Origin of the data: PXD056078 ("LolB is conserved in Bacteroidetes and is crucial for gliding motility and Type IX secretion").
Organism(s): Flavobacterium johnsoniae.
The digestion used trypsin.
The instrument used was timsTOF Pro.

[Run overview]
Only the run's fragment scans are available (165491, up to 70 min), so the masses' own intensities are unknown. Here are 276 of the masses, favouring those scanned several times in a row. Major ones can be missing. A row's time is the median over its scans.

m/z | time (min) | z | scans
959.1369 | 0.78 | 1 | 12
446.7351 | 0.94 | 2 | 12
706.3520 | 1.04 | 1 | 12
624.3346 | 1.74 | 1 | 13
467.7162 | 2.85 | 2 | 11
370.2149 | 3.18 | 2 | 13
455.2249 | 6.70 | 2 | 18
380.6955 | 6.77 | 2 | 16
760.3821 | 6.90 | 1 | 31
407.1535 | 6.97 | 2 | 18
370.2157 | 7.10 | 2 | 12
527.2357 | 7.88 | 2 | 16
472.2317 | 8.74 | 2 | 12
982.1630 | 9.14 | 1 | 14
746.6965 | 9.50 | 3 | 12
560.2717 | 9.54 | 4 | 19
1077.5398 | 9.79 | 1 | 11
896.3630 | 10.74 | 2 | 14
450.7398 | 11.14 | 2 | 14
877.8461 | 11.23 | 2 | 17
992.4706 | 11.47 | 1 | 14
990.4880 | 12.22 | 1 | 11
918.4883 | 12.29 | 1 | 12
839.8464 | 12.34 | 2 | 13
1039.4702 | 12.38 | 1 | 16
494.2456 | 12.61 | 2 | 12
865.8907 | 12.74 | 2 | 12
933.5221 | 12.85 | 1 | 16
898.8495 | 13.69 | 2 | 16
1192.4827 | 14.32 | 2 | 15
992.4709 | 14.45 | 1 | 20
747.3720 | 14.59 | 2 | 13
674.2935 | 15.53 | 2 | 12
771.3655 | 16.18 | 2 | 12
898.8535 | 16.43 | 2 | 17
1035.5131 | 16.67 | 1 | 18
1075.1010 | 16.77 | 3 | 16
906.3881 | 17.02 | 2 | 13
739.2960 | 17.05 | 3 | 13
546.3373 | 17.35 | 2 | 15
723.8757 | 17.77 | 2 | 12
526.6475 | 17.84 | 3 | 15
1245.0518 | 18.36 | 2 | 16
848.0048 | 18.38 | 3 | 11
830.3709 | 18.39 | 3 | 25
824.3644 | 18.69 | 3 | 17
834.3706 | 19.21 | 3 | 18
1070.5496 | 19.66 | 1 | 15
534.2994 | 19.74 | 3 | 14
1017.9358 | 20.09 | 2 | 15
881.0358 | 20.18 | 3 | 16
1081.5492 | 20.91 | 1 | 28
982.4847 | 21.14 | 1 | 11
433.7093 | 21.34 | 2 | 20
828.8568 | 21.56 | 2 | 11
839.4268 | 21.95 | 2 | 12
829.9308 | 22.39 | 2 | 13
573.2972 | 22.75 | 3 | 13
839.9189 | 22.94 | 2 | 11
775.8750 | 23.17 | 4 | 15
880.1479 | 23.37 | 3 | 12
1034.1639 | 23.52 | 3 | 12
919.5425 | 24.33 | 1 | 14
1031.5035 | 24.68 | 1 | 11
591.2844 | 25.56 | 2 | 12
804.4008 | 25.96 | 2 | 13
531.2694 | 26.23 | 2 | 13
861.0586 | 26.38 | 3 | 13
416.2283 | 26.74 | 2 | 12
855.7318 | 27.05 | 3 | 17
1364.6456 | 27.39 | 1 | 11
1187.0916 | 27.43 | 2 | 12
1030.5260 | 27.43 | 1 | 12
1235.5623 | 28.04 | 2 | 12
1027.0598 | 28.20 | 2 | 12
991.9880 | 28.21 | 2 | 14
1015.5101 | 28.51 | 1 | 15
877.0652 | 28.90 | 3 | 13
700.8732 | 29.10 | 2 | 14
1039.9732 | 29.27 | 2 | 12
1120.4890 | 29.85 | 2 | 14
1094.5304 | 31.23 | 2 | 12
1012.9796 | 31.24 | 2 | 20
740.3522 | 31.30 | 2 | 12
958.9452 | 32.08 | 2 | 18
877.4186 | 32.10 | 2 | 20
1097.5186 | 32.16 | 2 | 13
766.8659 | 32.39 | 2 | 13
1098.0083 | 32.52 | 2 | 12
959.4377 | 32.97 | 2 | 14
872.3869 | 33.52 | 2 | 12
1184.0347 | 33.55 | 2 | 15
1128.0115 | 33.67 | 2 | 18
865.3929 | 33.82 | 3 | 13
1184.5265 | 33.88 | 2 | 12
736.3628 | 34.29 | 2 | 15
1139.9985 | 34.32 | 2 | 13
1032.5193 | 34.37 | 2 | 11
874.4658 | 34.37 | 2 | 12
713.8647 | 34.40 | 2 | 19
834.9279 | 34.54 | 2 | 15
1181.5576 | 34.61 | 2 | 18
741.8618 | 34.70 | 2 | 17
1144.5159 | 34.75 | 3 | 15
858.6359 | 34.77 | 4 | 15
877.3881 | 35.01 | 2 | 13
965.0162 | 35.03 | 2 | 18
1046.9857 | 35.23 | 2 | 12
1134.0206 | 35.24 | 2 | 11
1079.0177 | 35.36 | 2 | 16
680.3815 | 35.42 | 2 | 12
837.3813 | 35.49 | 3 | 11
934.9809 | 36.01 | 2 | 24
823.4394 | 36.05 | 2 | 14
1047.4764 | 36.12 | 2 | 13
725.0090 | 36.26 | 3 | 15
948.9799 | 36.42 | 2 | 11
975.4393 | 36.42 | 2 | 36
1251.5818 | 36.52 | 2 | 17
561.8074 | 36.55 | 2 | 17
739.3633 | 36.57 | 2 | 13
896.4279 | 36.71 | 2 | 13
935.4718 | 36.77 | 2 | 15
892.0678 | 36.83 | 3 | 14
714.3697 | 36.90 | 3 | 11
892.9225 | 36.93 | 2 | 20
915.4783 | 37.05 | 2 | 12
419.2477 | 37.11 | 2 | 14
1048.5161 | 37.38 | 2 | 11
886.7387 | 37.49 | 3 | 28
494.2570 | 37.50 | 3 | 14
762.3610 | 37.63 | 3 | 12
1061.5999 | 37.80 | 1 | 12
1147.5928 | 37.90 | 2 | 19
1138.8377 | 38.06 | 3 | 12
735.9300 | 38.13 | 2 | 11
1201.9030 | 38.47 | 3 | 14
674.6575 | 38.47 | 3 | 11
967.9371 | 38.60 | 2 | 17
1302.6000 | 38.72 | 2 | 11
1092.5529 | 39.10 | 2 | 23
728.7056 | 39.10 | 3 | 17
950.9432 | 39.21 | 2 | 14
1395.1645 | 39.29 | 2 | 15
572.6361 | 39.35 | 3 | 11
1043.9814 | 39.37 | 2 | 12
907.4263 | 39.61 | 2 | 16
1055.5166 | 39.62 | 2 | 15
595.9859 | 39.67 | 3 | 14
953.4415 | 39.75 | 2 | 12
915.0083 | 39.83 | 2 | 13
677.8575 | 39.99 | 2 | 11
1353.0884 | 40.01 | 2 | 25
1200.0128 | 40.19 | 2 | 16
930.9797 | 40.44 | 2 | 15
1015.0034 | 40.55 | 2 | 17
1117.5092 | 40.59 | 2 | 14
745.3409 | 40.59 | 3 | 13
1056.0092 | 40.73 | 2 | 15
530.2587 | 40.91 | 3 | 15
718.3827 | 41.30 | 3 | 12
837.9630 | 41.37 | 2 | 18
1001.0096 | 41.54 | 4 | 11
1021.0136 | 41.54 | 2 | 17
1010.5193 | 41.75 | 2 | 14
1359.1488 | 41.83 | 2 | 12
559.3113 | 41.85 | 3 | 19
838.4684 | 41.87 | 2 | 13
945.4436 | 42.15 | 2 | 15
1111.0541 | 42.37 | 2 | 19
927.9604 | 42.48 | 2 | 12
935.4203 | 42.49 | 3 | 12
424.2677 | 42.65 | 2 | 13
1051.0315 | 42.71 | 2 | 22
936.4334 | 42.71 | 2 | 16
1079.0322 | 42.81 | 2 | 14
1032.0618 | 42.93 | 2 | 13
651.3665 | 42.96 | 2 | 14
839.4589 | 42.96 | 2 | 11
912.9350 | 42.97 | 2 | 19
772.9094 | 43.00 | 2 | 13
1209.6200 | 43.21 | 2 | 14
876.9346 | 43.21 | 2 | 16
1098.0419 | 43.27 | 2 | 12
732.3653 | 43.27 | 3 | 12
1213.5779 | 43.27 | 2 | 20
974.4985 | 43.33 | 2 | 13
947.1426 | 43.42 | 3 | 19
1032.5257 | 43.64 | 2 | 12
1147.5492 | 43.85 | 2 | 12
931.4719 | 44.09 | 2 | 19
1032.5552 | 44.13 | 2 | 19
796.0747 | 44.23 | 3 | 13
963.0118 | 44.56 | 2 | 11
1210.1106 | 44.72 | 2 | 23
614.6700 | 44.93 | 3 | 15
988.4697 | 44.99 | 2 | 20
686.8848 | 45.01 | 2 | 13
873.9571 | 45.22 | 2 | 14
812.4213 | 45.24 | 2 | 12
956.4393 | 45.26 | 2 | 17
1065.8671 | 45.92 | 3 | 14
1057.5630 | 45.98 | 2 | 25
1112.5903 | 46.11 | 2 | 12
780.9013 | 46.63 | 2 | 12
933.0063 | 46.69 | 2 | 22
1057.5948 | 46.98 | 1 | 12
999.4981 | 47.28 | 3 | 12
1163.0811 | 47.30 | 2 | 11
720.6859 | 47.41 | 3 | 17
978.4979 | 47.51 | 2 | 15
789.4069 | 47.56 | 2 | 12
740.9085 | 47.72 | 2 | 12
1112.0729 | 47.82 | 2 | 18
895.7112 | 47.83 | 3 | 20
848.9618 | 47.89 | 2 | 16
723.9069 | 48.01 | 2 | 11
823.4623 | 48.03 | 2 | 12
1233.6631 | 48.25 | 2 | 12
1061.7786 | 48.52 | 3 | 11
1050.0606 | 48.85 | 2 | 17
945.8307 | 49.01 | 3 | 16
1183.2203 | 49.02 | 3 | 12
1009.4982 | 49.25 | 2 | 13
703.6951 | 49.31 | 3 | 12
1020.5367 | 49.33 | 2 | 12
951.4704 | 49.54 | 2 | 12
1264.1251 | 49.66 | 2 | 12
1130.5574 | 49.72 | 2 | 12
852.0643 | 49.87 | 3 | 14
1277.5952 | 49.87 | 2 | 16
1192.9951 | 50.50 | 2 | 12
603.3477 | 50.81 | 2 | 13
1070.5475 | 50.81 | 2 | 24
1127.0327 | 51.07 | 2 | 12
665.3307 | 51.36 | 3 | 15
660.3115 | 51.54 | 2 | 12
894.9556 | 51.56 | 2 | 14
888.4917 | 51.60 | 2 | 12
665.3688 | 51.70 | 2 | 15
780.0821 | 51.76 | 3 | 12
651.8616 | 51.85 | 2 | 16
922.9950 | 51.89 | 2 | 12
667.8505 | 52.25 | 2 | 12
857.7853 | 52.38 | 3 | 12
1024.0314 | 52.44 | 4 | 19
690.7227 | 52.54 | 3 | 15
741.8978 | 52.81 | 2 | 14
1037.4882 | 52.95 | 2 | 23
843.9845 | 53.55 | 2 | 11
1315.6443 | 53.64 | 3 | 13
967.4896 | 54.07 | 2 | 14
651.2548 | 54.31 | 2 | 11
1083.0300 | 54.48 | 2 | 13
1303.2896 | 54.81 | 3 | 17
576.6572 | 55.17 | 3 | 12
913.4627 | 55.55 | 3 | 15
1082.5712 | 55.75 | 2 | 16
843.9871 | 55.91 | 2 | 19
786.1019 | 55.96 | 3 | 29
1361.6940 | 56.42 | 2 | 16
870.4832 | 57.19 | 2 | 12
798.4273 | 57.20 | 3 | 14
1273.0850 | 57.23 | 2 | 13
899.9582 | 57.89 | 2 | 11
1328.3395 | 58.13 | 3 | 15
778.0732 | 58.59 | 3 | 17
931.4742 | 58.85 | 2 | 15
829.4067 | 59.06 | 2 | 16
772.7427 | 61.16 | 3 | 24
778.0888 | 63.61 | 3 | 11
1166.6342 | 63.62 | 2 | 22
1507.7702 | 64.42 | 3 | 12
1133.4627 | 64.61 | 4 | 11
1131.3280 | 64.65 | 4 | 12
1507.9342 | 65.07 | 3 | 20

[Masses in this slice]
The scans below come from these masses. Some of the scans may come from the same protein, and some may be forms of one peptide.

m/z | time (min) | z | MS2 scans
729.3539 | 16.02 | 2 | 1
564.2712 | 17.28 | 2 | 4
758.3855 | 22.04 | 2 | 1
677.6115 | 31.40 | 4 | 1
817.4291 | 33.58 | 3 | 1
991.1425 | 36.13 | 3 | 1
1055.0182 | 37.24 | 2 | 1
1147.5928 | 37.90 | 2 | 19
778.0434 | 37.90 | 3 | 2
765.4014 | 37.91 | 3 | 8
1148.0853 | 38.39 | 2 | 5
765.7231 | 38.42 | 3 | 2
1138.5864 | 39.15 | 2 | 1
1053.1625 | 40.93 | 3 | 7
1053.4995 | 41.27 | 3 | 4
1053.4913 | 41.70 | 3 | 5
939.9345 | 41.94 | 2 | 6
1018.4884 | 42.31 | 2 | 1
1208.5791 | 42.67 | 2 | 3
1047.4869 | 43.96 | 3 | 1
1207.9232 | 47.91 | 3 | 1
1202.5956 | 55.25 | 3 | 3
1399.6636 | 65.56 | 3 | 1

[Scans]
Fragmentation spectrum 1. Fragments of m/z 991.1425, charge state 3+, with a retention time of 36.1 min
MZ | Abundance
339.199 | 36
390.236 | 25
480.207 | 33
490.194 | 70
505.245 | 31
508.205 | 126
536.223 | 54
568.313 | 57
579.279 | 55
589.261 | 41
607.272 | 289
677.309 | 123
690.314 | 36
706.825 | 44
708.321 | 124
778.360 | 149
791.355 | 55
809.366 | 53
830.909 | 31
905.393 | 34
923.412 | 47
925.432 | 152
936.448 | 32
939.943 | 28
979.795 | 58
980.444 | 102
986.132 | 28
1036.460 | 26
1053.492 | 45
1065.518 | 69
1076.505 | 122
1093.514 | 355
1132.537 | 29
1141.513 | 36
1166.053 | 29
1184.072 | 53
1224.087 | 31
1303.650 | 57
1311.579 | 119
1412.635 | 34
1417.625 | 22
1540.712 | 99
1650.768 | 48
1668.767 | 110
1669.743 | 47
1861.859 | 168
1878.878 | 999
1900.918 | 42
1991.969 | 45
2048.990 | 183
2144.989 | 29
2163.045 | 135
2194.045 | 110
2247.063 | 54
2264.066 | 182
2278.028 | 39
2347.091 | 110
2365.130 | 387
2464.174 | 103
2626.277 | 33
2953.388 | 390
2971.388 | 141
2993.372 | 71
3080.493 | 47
What each peak is:
390.24	y4
480.21	a5
490.19	b5-H2O
508.21	b5
568.31	int PIQQT
579.28	a6
589.26	b6-H2O
607.27	b6
677.31	y7
690.31	b7-H2O
706.83	y14++
708.32	b7
778.36	y8
791.36	b8-H2O
809.37	b8
905.39	b9-H2O
923.41	b9
925.43	y9
939.94	y18++
980.44	b10
1036.46	y10-NH3
1053.49	y10
1065.52	a11
1076.51	b11-NH3
1093.51	b11
1132.54	y22++
1224.09	y24-NH3++
1303.65	b13
1311.58	y13
1412.64	y14
1540.71	y15
1650.77	y16-H2O
1668.77	y16
1861.86	y18-NH3
1878.88	y18
1900.92	b19-H2O
1991.97	y19
2048.99	y20
2144.99	y21-H2O
2163.05	y21
2194.05	b21
2247.06	y22-NH3
2264.07	y22
2278.03	b22-NH3
2347.09	y23-H2O
2365.13	y23
2464.17	y24
2971.39	precursor
Best hit: AADSYVTTNGLPIQQTGNSQFTGDDTAAK
Posterior probability: 0.99
Close rivals: none found
Source protein: RagB/SusD domain protein (Fjoh_4815, A5FAF6)

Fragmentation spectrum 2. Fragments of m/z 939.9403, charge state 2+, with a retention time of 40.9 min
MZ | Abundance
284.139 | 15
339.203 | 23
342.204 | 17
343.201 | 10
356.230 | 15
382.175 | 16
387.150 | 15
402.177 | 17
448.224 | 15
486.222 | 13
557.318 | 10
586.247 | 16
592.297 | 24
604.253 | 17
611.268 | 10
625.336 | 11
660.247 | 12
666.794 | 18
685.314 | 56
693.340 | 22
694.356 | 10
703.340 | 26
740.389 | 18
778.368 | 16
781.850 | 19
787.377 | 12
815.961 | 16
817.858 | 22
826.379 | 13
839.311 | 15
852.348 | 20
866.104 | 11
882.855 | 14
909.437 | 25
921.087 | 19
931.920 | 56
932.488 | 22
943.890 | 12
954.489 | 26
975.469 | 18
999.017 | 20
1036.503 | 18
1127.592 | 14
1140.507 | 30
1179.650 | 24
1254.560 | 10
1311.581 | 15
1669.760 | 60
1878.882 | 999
What each peak is:
339.20	b3
625.34	b6
778.37	y8
826.38	y16-NH3++
1140.51	y11
1254.56	y12
1311.58	y13
1878.88	precursor
Best hit: PIQQTGNSQFTGDDTAAK
Posterior probability: 0.85
Close rivals: something else - 0.15
Source protein: RagB/SusD domain protein (Fjoh_4815, A5FAF6)

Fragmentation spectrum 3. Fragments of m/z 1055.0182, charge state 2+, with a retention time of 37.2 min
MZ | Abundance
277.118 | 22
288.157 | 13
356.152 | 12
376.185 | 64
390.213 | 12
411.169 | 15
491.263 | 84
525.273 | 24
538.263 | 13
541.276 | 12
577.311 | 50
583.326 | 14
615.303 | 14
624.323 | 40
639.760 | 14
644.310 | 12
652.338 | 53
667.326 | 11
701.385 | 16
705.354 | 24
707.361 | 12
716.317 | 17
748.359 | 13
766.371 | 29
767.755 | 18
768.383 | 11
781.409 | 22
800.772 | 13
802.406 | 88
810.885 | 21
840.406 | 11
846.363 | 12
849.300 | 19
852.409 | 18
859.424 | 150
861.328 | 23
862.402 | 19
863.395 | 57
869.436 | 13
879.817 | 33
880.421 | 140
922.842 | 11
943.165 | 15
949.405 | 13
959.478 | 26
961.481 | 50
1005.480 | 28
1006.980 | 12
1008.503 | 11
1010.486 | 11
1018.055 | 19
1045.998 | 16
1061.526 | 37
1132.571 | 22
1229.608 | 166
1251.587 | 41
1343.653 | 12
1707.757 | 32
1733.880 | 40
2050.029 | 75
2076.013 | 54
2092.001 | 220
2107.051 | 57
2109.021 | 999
What each peak is:
376.19	b3
390.21	y4
491.26	y5
615.30	y13++
652.34	b5
705.35	y7
748.36	b6-H2O
766.37	b6
802.41	y8
810.89	y16++
859.42	y9
862.40	b7-H2O
863.40	b7-NH3
880.42	b7
959.48	b8-H2O
1005.48	y19++
1046.00	precursor-H2O++
1061.53	y11
1132.57	y12
1229.61	y13
1343.65	y14
2109.02	precursor
Best hit: VFELYNNPATTGPDVTTGGR
Posterior probability: 0.99
Close rivals: none found
Source protein: RagB/SusD domain protein (Fjoh_4815, A5FAF6)

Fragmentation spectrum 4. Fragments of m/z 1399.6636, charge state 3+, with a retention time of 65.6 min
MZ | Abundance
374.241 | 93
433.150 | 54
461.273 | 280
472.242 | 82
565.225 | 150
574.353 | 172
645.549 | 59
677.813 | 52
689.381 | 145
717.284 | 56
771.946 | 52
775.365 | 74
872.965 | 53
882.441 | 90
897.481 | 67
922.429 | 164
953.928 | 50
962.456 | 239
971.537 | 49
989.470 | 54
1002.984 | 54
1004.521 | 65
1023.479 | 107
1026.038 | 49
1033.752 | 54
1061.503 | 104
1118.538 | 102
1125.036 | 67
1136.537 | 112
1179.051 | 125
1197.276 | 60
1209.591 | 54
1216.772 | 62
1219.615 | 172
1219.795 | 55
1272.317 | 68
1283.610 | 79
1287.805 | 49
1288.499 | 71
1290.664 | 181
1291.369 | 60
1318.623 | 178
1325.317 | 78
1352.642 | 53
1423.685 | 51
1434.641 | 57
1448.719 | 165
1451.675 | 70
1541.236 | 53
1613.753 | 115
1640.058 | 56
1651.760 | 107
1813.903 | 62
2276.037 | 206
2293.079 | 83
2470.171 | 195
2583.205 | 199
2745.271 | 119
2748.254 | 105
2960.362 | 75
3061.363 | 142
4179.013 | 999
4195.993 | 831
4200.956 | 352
What each peak is:
374.24	y3
461.27	y4
565.23	b5
574.35	y5
689.38	y6
775.37	b7
922.43	b8
1004.52	y9
1023.48	b9
1061.50	y20++
1118.54	b10-H2O
1219.62	y11
1283.61	y24-NH3++
1290.66	y12
1352.64	b12
1448.72	y14
2276.04	b20
2470.17	y23
2583.21	y24
2960.36	b27-H2O
3061.36	b28-H2O
Best hit: NYTDAPLFTLSEVYLNYAEAC[Carbamidomethyl]AELGTATNSDLDLSINK
Posterior probability: 0.90
Close rivals: none found
Source protein: RagB/SusD domain protein (Fjoh_4815, A5FAF6)

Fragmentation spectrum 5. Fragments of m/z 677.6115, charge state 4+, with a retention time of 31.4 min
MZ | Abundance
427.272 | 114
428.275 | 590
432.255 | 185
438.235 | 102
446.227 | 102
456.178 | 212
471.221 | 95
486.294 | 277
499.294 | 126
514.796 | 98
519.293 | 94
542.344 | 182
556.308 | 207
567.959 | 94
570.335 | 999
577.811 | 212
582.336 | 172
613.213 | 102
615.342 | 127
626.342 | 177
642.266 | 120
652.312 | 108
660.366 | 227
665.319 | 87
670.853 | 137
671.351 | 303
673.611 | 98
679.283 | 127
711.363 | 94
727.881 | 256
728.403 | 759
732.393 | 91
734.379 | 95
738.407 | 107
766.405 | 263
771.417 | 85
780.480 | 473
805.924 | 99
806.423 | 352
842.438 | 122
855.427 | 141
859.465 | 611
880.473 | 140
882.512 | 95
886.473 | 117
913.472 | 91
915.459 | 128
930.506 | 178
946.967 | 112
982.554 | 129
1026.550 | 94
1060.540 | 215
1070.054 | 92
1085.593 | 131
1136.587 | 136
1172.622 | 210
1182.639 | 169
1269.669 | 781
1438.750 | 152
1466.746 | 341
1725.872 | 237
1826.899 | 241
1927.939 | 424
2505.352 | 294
What each peak is:
428.28	y3
432.26	b9-H2O++
471.22	int QIND
499.29	b5
542.34	a6
556.31	y10++
570.34	b6
577.81	b12++
626.34	y12-H2O++
670.85	y13++
711.36	b15-NH3++
727.88	y14++
780.48	b8
805.92	y16++
880.47	y7-H2O
982.55	b10
1060.54	y21-H2O++
1136.59	b12-H2O
1182.64	y11
1269.67	y12
1438.75	b15
1725.87	y17
1826.90	y18
1927.94	y19
Best hit: TRAGIAPLTTDGVNASAGGVQINDPRR
Posterior probability: 0.99
Close rivals: none found
Source protein: RagB/SusD domain protein (Fjoh_4815, A5FAF6)

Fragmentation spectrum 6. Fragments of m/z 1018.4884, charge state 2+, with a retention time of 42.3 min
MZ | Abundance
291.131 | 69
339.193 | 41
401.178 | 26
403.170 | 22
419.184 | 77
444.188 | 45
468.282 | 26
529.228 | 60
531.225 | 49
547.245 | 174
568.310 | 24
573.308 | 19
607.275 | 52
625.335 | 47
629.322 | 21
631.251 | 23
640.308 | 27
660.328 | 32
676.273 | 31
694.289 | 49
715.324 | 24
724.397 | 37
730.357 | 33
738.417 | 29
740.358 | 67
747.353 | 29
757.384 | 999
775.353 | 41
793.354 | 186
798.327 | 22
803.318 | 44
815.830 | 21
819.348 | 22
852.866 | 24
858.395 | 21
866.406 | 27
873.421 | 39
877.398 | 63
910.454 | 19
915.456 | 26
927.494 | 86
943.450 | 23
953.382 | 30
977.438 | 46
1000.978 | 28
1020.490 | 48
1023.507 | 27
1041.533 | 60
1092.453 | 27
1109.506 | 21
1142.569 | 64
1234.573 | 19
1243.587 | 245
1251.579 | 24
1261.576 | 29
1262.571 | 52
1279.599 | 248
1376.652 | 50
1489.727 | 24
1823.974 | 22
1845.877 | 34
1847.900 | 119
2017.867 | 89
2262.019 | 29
What each peak is:
291.13	y3
401.18	y4-H2O
419.18	y4
444.19	b4
529.23	y5-H2O
531.23	b5
547.25	y5
568.31	int PIQQT
625.34	int PIQQTG
660.33	y6
676.27	b6-H2O
694.29	b6
740.36	y7-NH3
757.38	y7
775.35	b7-H2O
793.35	b7
910.45	y9-NH3
927.49	y9
977.44	b9-H2O
1023.51	y10-H2O
1041.53	y10
1092.45	b10-NH3
1109.51	b10
1142.57	y11
1261.58	b12-H2O
1262.57	b12-NH3
1279.60	b12
1376.65	b13
1489.73	b14
Best hit: WAADSYVTTNGLPIQQTGN
Posterior probability: 0.99
Close rivals: none found
Source protein: RagB/SusD domain protein (Fjoh_4815, A5FAF6)

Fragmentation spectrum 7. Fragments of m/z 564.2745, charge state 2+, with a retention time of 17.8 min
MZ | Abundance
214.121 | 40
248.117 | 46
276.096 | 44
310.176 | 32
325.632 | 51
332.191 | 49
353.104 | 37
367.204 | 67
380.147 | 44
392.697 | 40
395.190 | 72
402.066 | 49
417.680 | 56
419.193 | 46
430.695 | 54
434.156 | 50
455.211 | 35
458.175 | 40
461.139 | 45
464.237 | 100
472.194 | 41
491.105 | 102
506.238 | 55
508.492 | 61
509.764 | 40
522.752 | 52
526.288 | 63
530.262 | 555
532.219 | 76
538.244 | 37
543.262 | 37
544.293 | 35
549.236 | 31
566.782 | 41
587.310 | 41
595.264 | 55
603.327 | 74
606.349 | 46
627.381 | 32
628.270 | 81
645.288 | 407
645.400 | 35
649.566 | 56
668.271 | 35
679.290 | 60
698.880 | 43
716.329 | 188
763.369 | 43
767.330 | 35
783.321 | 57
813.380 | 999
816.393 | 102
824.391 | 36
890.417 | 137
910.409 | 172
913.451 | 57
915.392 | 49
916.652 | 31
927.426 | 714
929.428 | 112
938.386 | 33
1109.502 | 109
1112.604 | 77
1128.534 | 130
What each peak is:
214.12	int VN
310.18	y2
367.20	y3
395.19	b4-NH3
530.26	y4
628.27	y5-NH3
645.29	y5
716.33	y6
813.38	y7
910.41	y8-NH3
927.43	y8
Best hit: TVNPAN[Deamidated]YGYK
Posterior probability: 0.99
Close rivals: none found
Source protein: RagB/SusD domain protein (Fjoh_4815, A5FAF6)

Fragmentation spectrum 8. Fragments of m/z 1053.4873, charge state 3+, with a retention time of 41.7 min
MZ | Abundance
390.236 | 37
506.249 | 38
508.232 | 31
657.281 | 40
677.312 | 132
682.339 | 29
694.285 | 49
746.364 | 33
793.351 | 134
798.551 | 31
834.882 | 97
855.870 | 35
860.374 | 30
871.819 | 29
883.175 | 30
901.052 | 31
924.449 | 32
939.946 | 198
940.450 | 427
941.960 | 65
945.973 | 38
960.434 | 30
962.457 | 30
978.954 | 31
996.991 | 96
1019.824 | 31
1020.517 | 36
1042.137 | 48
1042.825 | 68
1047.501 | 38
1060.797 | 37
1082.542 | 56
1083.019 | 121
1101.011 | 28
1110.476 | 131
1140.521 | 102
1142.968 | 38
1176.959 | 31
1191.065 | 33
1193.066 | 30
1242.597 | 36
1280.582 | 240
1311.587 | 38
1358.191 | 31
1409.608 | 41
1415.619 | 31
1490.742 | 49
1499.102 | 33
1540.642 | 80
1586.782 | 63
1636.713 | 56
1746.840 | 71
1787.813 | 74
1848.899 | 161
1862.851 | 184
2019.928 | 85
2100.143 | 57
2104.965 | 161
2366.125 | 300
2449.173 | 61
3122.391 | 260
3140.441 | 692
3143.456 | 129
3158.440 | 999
Against scan 1, the neutral mass is about 187.03 Da heavier. The peaks in common include scan 1's y4, y7, y13 and y18++.
What each peak is:
390.24	y4
677.31	y7
694.29	b6
793.35	b7
834.88	y16++
939.95	y18++
940.45	y18++ isotope
1110.48	b10
1140.52	y11
1280.58	b12
1311.59	y13
1746.84	b16
2366.13	y23
Best hit: WAADSYVTTN[Deamidated]GLPIQQTGNSQFTGDDTAAK
Posterior probability: 0.85
Close rivals: something else - 0.15
Source protein: RagB/SusD domain protein (Fjoh_4815, A5FAF6)

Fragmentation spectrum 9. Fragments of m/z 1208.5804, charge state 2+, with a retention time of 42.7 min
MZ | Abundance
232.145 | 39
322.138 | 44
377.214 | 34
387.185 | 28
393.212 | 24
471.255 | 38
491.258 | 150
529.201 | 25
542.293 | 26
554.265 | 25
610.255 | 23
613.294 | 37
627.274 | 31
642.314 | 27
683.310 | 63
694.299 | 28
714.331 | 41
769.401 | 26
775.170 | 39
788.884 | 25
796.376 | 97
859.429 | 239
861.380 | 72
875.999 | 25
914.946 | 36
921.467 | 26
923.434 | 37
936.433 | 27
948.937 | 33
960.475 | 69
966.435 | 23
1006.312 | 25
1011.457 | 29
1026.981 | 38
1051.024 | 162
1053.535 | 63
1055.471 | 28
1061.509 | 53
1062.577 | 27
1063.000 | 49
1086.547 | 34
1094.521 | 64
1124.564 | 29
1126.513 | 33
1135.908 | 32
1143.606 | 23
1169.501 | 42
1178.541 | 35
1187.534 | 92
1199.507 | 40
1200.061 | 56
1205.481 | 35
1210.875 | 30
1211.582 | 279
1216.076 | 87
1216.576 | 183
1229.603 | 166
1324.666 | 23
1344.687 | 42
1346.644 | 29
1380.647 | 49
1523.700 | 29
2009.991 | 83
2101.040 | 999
Relative to scan 3, this peptide measures about 307.12 Da heavier. The peaks in common include that scan's y5, y9, y11 and y13. Moved by the same mass: scan 3's b3 to 683.31 (b6 here), b7 to 1187.53 (b10 here).
What each peak is:
232.15	y2
491.26	y5
554.27	b5
683.31	b6
796.38	b7
859.43	y9
923.43	y18-NH3++
960.48	y10
1055.47	b9-H2O
1061.51	y11
1187.53	b10
1200.06	precursor-NH3++
1211.58	y13-H2O
1229.60	y13
2009.99	y19
Best hit: SGYVFELYNNPATTGPDVTTGGR
Posterior probability: 0.90
Close rivals: none found
Source protein: RagB/SusD domain protein (Fjoh_4815, A5FAF6)

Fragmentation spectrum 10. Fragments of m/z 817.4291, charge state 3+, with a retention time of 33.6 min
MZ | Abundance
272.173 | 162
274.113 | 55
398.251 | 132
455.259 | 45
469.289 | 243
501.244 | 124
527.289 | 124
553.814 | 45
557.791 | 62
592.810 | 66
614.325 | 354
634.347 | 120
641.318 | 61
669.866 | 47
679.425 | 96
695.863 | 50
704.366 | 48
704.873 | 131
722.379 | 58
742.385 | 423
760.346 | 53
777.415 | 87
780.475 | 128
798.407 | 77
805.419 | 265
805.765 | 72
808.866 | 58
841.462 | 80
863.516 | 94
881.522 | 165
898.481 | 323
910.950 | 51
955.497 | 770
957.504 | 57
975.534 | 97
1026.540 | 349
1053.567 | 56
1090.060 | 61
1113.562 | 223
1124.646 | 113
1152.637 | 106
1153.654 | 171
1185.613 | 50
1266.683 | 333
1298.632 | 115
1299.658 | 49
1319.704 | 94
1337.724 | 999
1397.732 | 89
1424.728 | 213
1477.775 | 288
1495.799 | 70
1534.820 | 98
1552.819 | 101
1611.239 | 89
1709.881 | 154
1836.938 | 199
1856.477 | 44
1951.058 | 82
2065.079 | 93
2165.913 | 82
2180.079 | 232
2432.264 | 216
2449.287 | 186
What each peak is:
272.17	y2
398.25	b4
455.26	int VQIN
469.29	b5
501.24	y4
527.29	b11++
592.81	y12++
614.33	y5
641.32	y13-NH3++
679.43	b7
704.37	b15-NH3++
742.39	y6
780.48	b8
805.42	b18++
841.46	y7
863.52	b9-H2O
881.52	b9
898.48	y8
955.50	y9
975.53	b21++
1026.54	y10
1053.57	b11
1090.06	b23++
1113.56	y11
1124.65	a12
1152.64	b12
1266.68	b13
1298.63	y13
1319.70	b14-H2O
1337.72	b14
1397.73	y14
1424.73	b15
1477.78	b16-H2O
1495.80	b16
1534.82	b17-H2O
1552.82	b17
1836.94	b20
Best hit: RAGIAPLTTDGVNASAGGVQINDPR
Posterior probability: 0.99
Close rivals: none found
Source protein: RagB/SusD domain protein (Fjoh_4815, A5FAF6)

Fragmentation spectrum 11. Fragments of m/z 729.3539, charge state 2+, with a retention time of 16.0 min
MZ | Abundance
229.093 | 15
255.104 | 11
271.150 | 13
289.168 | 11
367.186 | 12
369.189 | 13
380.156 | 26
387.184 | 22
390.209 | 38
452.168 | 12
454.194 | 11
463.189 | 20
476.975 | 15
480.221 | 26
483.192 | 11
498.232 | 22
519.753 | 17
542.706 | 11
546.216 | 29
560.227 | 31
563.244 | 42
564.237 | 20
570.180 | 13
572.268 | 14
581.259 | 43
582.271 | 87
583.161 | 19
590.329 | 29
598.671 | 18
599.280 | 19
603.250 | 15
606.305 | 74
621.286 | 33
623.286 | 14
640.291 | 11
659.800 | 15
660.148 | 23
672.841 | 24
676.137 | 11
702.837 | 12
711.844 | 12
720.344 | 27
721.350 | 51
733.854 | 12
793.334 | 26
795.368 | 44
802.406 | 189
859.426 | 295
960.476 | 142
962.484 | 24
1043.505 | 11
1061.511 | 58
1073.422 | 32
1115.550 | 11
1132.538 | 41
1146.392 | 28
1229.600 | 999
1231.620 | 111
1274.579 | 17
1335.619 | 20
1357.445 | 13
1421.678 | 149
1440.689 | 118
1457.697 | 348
Compared with scan 3, this peptide measures about 651.33 Da lighter. Recurring here: scan 3's y4, y8, y9, y11 and y13. Moved by the same mass: that scan's b7 to 229.09 (b2 here).
What each peak is:
229.09	b2
271.15	y3-H2O
380.16	b4-NH3
390.21	y4
480.22	b5-H2O
498.23	b5
581.26	b6-H2O
590.33	y6
599.28	b6
606.31	y13-H2O++
720.34	precursor-H2O++
802.41	y8
859.43	y9
960.48	y10
1043.51	y11-H2O
1061.51	y11
1115.55	y12-NH3
1132.54	y12
1229.60	y13
1457.70	precursor
Best hit: NNPATTGPDVTTGGR
Posterior probability: 0.99
Close rivals: none found
Source protein: RagB/SusD domain protein (Fjoh_4815, A5FAF6)

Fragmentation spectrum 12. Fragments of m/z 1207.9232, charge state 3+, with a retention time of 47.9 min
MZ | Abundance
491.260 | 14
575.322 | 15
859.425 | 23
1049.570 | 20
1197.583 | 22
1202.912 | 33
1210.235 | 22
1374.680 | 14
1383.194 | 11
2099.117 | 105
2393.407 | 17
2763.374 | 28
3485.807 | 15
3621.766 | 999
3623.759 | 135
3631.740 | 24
What each peak is:
491.26	y5
859.43	y9
2763.37	b26
3621.77	precursor
Best hit: GKPFGTTALVSM[Oxidation]SGYVFELYNNPATTGPDVTTGGR
Posterior probability: 0.60
Close rivals: something else - 0.40
Source protein: RagB/SusD domain protein (Fjoh_4815, A5FAF6), if the peptide is right

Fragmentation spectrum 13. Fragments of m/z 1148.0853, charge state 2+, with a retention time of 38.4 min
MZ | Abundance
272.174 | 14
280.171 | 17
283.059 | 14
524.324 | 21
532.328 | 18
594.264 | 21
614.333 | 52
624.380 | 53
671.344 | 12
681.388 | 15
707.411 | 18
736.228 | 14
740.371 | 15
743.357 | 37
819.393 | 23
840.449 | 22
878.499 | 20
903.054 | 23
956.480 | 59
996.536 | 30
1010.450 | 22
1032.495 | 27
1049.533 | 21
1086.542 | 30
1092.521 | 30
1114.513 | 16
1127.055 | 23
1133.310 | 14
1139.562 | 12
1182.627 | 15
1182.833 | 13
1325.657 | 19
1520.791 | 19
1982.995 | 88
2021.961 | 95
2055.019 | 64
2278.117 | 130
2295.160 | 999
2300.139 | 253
Compared with scan 10, the neutral mass is about 155.11 Da lighter. The peaks in common include scan 10's y2 and y5. Shifted by that mass: scan 10's y8 to 743.36 (y6 here).
What each peak is:
272.17	y2
614.33	y5
624.38	b7
707.41	b8-H2O
743.36	y6
840.45	b9
956.48	y9
996.54	b11
1139.56	precursor-NH3++
1983.00	y20
2295.16	precursor
Best hit: AGIAPLTTDGVNASAGGVQ[Deamidated]INDPR
Posterior probability: 0.70
Close rivals: AGIAPLTTDGVN[Deamidated]ASAGGVQINDPR - 0.05; AGIAPLTTDGVNASAGGVQIN[Deamidated]DPR - 0.05; something else - 0.20
Same sequence; the site is what is uncertain.
Source protein: RagB/SusD domain protein (Fjoh_4815, A5FAF6)

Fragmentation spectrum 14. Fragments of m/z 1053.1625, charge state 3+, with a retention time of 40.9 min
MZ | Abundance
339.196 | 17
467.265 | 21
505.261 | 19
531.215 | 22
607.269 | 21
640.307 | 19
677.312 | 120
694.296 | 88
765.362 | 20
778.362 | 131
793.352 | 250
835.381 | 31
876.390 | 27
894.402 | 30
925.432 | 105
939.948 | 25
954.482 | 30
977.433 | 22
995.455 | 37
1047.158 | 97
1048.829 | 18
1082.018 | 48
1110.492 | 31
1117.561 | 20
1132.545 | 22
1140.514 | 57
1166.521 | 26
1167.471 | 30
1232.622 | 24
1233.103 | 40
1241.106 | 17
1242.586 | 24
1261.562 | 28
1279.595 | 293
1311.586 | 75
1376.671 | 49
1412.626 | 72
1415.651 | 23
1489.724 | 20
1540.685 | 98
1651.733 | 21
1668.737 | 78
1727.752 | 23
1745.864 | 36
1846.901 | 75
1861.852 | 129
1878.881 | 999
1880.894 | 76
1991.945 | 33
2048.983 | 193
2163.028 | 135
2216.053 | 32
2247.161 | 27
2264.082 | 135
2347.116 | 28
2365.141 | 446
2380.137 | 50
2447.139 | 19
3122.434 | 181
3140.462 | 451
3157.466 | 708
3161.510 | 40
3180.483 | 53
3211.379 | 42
Relative to scan 8, the neutral mass is about 0.97 Da lighter. Recurring here: scan 8's b6, b7, y7, y11, y13 and y18++. Shifted by that mass: scan 8's b12 to 1279.60, b16 to 1745.86, y23 to 2365.14.
What each peak is:
467.27	int PIQQ
505.26	y5
531.22	b5
677.31	y7
694.30	b6
765.36	a7
778.36	y8
793.35	b7
876.39	b8-H2O
894.40	b8
925.43	y9
939.95	y18++
977.43	b9-H2O
995.46	b9
1047.16	precursor-H2O+++
1082.02	y21++
1132.55	y22++
1140.51	y11
1166.52	b11
1232.62	y24++
1261.56	b12-H2O
1279.60	b12
1311.59	y13
1376.67	b13
1412.63	y14
1489.72	b14
1540.69	y15
1651.73	y16-NH3
1668.74	y16
1745.86	b16
1846.90	b17
1861.85	y18-NH3
1878.88	y18
1991.95	y19
2048.98	y20
2163.03	y21
2216.05	b21-NH3
2264.08	y22
2347.12	y23-H2O
2365.14	y23
2380.14	b22
2447.14	y24-NH3
3157.47	precursor
Best hit: WAADSYVTTNGLPIQQTGNSQFTGDDTAAK
Posterior probability: 0.99
Close rivals: none found
Source protein: RagB/SusD domain protein (Fjoh_4815, A5FAF6)

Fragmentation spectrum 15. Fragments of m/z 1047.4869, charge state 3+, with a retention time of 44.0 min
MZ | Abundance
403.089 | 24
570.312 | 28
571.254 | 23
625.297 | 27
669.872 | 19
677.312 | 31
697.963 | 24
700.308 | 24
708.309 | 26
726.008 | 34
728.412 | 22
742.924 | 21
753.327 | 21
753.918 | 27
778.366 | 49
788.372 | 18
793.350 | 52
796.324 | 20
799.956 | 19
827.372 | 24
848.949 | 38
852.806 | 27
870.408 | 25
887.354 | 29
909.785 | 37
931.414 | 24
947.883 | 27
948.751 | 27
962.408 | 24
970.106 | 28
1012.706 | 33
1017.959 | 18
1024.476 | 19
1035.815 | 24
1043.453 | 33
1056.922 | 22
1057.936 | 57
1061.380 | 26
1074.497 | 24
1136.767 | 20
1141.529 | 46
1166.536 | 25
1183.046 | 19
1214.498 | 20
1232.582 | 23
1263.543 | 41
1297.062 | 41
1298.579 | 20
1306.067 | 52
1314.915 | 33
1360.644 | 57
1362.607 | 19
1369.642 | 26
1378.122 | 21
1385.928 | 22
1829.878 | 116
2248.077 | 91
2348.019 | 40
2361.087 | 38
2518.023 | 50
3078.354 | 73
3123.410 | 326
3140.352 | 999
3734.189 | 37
What each peak is:
677.31	y7
778.37	y8
793.35	b7
931.41	y18-NH3++
1829.88	b17
Best hit: WAADSYVTTN[Ammonia-loss]GLPIQQTGNSQFTGDDTAAK
Posterior probability: 0.10
Close rivals: WAADSYVTTNGLPIQQTGN[Ammonia-loss]SQFTGDDTAAK - 0.10; WAADSYVTTNGLPIQQ[Ammonia-loss]TGNSQFTGDDTAAK - 0.05; WAADSYVTTNGLPIQ[Ammonia-loss]QTGNSQFTGDDTAAK - 0.05; something else - 0.70
Same sequence; the site is what is uncertain.
Source protein: RagB/SusD domain protein (Fjoh_4815, A5FAF6), if the peptide is right

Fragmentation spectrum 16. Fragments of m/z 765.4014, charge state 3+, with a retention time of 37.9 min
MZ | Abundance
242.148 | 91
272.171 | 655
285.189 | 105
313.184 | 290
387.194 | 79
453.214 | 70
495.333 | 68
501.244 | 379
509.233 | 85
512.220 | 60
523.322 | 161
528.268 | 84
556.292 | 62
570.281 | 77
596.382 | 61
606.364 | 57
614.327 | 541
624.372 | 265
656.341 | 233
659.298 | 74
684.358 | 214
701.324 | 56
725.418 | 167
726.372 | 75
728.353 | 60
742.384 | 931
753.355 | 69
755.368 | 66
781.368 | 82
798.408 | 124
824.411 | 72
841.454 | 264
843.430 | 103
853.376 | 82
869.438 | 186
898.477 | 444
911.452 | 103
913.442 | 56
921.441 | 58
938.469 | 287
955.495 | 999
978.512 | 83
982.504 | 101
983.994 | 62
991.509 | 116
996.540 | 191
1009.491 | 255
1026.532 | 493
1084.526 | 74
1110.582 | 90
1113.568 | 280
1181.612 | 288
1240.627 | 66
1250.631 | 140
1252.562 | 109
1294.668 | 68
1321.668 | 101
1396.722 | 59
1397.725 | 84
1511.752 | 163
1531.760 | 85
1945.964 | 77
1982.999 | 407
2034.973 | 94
Relative to scan 10, this peptide measures about 156.08 Da lighter. Recurring here: that scan's y5, y6, y7, y8, y9, y10, y11 and y14. Moved by the same mass: that scan's b12 to 996.54 (b11 here), b13 to 1110.58 (b12 here), b17 to 1396.72 (b16 here).
What each peak is:
242.15	b3
272.17	y2
313.18	b4
387.19	y3
495.33	a6
501.24	y4
523.32	b6
528.27	int PLTTD
606.36	b7-H2O
614.33	y5
624.37	b7
725.42	b8
742.38	y6
824.41	y7-NH3
841.45	y7
898.48	y8
938.47	y9-NH3
955.50	y9
978.51	b11-H2O
982.50	y20-H2O++
991.51	y20++
996.54	b11
1009.49	y10-NH3
1026.53	y10
1110.58	b12
1113.57	y11
1181.61	b13
1250.63	b14-H2O
1321.67	b15-H2O
1396.72	b16
1397.73	y14
Best hit: AGIAPLTTDGVNASAGGVQINDPR
Posterior probability: 0.99
Close rivals: none found
Source protein: RagB/SusD domain protein (Fjoh_4815, A5FAF6)

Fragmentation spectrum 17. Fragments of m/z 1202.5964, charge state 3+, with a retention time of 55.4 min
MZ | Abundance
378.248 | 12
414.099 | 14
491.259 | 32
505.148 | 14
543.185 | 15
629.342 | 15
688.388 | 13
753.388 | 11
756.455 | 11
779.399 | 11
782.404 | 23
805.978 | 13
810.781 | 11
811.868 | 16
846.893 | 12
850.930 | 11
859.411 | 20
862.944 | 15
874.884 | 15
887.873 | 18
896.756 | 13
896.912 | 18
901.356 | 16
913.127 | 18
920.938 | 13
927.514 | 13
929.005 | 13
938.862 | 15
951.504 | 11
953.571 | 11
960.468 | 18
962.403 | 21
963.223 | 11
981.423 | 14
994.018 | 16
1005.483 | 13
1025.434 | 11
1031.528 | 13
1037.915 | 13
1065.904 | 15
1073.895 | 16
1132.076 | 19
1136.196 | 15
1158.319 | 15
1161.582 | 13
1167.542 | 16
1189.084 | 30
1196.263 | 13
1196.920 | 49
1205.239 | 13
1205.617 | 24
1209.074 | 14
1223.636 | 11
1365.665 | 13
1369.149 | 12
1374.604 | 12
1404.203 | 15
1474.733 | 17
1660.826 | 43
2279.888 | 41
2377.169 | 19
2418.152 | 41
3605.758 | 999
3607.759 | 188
Against scan 9, the neutral mass is about 1189.62 Da heavier. Recurring here: that scan's y5, y9 and y10. Shifted by that mass: scan 9's b10 to 2377.17 (b22 here).
What each peak is:
491.26	y5
859.41	y9
960.47	y10
1005.48	y19++
1132.08	b21++
1189.08	b22++
1196.92	precursor-NH3+++
1365.67	b26-NH3++
2377.17	b22
3605.76	precursor
Best hit: GKPFGTTALVSMSGYVFELYNNPATTGPDVTTGGR
Posterior probability: 0.60
Close rivals: something else - 0.40
Source protein: RagB/SusD domain protein (Fjoh_4815, A5FAF6), if the peptide is right

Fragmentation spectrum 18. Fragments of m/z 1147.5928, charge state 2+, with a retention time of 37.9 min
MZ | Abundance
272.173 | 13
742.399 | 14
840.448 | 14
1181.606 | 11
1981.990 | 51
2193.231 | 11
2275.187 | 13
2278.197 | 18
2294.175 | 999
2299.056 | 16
Same neutral mass as scan 16, at another charge and at about the same time. Recurring here: that scan's b13, y2 and y6.
What each peak is:
272.17	y2
742.40	y6
840.45	b9
1181.61	b13
1981.99	y20
2294.18	precursor
Best hit: AGIAPLTTDGVNASAGGVQINDPR
Posterior probability: 0.60
Close rivals: something else - 0.40
Source protein: RagB/SusD domain protein (Fjoh_4815, A5FAF6), if the peptide is right

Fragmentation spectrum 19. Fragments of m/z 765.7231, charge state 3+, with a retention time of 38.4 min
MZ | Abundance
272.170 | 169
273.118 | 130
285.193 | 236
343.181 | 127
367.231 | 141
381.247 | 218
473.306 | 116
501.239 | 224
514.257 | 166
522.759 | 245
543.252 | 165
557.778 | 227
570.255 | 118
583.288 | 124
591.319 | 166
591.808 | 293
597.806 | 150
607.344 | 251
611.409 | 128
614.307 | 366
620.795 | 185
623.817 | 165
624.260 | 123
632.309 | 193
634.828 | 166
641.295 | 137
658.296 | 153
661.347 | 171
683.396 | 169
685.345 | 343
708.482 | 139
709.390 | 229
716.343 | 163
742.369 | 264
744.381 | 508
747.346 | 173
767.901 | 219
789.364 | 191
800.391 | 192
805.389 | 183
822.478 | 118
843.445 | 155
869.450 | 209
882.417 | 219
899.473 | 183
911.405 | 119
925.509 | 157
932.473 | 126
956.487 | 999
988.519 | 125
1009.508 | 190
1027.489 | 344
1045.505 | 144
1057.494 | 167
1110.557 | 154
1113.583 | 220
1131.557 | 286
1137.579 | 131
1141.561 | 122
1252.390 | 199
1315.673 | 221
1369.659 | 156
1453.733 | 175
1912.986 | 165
Compared with scan 16, the neutral mass is about 0.97 Da heavier. The peaks in common include that scan's b12, y2 and y4.
What each peak is:
272.17	y2
273.12	int NAS
501.24	y4
514.26	y10++
557.78	y11++
685.35	y21+++
882.42	y8-NH3
899.47	y8
956.49	y9
1009.51	y10-H2O
1110.56	b12
1453.73	b17
Best hit: AGIAPLTTDGVNASAGGVQ[Deamidated]INDPR
Posterior probability: 0.50
Close rivals: something else - 0.50
Source protein: RagB/SusD domain protein (Fjoh_4815, A5FAF6), if the peptide is right

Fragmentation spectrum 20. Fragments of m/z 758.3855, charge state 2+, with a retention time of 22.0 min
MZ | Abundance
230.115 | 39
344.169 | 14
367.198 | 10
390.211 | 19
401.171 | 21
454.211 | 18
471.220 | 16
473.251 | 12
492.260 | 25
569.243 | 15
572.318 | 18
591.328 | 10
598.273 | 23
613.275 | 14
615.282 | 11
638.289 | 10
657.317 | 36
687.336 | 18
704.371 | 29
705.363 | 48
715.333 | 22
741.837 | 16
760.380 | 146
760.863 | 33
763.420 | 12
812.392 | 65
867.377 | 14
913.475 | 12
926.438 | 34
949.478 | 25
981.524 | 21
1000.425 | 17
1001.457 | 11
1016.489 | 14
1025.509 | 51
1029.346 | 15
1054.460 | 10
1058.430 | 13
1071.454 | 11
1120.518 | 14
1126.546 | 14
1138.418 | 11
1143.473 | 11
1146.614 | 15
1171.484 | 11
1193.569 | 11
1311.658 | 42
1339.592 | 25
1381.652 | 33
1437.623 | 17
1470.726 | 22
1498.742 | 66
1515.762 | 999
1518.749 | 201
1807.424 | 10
What each peak is:
367.20	y3
390.21	b3
473.25	b4-H2O
572.32	b5-H2O
687.34	b6-NH3
704.37	b6
715.33	y6
812.39	y7
926.44	y8
1025.51	y9
1126.55	y10
1311.66	y11
1515.76	precursor
Best hit: FGK[Carbamidomethyl]TVNPANYGYK
Posterior probability: 0.25
Close rivals: [Carbamidomethyl]-FGKTVNPANYGYK - 0.15; something else - 0.60
Same sequence; the site is what is uncertain.
Source protein: RagB/SusD domain protein (Fjoh_4815, A5FAF6), if the peptide is right

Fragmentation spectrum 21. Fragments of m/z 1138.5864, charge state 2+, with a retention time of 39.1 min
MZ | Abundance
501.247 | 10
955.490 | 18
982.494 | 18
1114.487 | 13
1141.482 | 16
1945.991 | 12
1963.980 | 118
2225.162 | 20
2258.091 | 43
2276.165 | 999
What each peak is:
501.25	y4
955.49	y9
982.49	y20++
1945.99	y20-H2O
1963.98	y20
2276.17	precursor
Best hit: AGIAPLT[Dehydrated]TDGVNASAGGVQINDPR
Posterior probability: 0.10
Close rivals: AGIAPLTT[Dehydrated]DGVNASAGGVQINDPR - 0.10; AGIAPLTTDGVNAS[Dehydrated]AGGVQINDPR - 0.10; AGIAPLTTD[Dehydrated]GVNASAGGVQINDPR - 0.05; something else - 0.65
Same sequence; the site is what is uncertain.
Source protein: RagB/SusD domain protein (Fjoh_4815, A5FAF6), if the peptide is right

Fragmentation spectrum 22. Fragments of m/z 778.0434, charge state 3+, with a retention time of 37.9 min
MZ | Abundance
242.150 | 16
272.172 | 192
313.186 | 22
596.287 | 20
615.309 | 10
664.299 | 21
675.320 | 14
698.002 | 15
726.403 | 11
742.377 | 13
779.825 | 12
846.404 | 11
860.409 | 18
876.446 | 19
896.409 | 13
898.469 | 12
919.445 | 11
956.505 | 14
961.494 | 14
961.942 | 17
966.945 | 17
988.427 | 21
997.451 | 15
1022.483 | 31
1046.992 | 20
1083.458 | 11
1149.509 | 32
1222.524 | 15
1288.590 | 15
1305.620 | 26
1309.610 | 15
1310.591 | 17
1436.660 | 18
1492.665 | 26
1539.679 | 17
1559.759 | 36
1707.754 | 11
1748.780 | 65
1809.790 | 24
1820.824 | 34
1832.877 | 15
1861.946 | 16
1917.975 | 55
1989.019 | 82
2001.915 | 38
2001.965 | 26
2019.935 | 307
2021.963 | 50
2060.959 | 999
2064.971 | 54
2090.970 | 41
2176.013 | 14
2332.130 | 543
What each peak is: nothing assigned
Best hit: unknown

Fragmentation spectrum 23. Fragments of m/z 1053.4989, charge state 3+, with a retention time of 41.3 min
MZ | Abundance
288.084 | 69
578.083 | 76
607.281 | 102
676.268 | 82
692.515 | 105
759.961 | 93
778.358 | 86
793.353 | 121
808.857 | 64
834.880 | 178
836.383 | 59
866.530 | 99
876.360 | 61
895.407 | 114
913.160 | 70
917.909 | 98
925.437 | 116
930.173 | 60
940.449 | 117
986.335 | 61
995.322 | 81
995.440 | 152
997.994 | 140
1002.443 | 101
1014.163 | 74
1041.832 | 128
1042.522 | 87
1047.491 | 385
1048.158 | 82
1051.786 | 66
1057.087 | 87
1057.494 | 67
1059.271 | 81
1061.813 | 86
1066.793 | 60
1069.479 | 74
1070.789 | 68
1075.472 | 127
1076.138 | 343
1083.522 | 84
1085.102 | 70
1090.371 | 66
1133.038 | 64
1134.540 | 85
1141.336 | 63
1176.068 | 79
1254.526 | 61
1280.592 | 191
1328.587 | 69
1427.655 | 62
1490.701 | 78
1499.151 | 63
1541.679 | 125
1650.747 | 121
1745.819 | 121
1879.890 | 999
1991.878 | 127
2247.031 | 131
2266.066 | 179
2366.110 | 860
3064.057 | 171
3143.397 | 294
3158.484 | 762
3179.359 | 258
What each peak is:
288.08	int GDD
676.27	b6-H2O
778.36	y8
793.35	b7
834.88	y16++
925.44	y9
995.44	b9
1047.49	precursor-H2O+++
1133.04	y22++
1280.59	b12
1490.70	b14
1650.75	y16-H2O
2247.03	y22-H2O
2366.11	y23
Best hit: WAADSYVTTN[Deamidated]GLPIQQTGNSQFTGDDTAAK
Posterior probability: 0.25
Close rivals: WAADSYVTTNGLPIQQTGN[Deamidated]SQFTGDDTAAK - 0.15; WAADSYVTTNGLPIQQ[Deamidated]TGNSQFTGDDTAAK - 0.10; WAADSYVTTNGLPIQQTGNSQ[Deamidated]FTGDDTAAK - 0.05; something else - 0.45
Same sequence; the site is what is uncertain.
Source protein: RagB/SusD domain protein (Fjoh_4815, A5FAF6), if the peptide is right

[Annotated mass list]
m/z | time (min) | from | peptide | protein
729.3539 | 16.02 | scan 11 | NNPATTGPDVTTGGR | RagB/SusD domain protein (A5FAF6)
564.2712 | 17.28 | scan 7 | TVNPAN[Deamidated]YGYK | RagB/SusD domain protein (A5FAF6)
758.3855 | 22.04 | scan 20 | FGK[Carbamidomethyl]TVNPANYGYK (only a guess) | RagB/SusD domain protein (A5FAF6), if the peptide is right
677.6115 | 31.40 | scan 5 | TRAGIAPLTTDGVNASAGGVQINDPRR | RagB/SusD domain protein (A5FAF6)
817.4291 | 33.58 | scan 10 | RAGIAPLTTDGVNASAGGVQINDPR | RagB/SusD domain protein (A5FAF6)
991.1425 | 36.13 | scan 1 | AADSYVTTNGLPIQQTGNSQFTGDDTAAK | RagB/SusD domain protein (A5FAF6)
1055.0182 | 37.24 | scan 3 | VFELYNNPATTGPDVTTGGR | RagB/SusD domain protein (A5FAF6)
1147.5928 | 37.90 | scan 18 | AGIAPLTTDGVNASAGGVQINDPR (uncertain) | RagB/SusD domain protein (A5FAF6), if the peptide is right
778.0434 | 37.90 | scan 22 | not assigned | -
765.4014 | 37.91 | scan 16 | AGIAPLTTDGVNASAGGVQINDPR | RagB/SusD domain protein (A5FAF6)
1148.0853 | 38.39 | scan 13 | AGIAPLTTDGVNASAGGVQ[Deamidated]INDPR (site uncertain) | RagB/SusD domain protein (A5FAF6)
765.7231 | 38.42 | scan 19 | AGIAPLTTDGVNASAGGVQ[Deamidated]INDPR (uncertain) | RagB/SusD domain protein (A5FAF6), if the peptide is right
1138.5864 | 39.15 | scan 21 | AGIAPLT[Dehydrated]TDGVNASAGGVQINDPR (only a guess) | RagB/SusD domain protein (A5FAF6), if the peptide is right
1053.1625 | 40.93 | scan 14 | WAADSYVTTNGLPIQQTGNSQFTGDDTAAK | RagB/SusD domain protein (A5FAF6)
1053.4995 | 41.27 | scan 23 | WAADSYVTTN[Deamidated]GLPIQQTGNSQFTGDDTAAK (only a guess) | RagB/SusD domain protein (A5FAF6), if the peptide is right
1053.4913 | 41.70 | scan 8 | WAADSYVTTN[Deamidated]GLPIQQTGNSQFTGDDTAAK | RagB/SusD domain protein (A5FAF6)
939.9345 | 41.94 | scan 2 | PIQQTGNSQFTGDDTAAK | RagB/SusD domain protein (A5FAF6)
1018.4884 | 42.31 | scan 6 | WAADSYVTTNGLPIQQTGN | RagB/SusD domain protein (A5FAF6)
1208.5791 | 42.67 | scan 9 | SGYVFELYNNPATTGPDVTTGGR | RagB/SusD domain protein (A5FAF6)
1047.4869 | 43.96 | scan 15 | WAADSYVTTN[Ammonia-loss]GLPIQQTGNSQFTGDDTAAK (only a guess) | RagB/SusD domain protein (A5FAF6), if the peptide is right
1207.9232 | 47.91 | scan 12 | GKPFGTTALVSM[Oxidation]SGYVFELYNNPATTGPDVTTGGR (uncertain) | RagB/SusD domain protein (A5FAF6), if the peptide is right
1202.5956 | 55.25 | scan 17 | GKPFGTTALVSMSGYVFELYNNPATTGPDVTTGGR (uncertain) | RagB/SusD domain protein (A5FAF6), if the peptide is right
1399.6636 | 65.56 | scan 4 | NYTDAPLFTLSEVYLNYAEAC[Carbamidomethyl]AELGTATNSDLDLSINK | RagB/SusD domain protein (A5FAF6)

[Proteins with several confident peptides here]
- Scans 1, 2, 3, 4, 5, 6, 7, 8, 9, 10, 11, 13, 14 and 16: 12 peptides of RagB/SusD domain protein (Fjoh_4815, A5FAF6). These scans cover residues 309-338, 350-359, 372-432 and 435-461 of its 577 residues. Scans 12, 15, 17, 18, 19, 20, 21 and 23 may belong here too.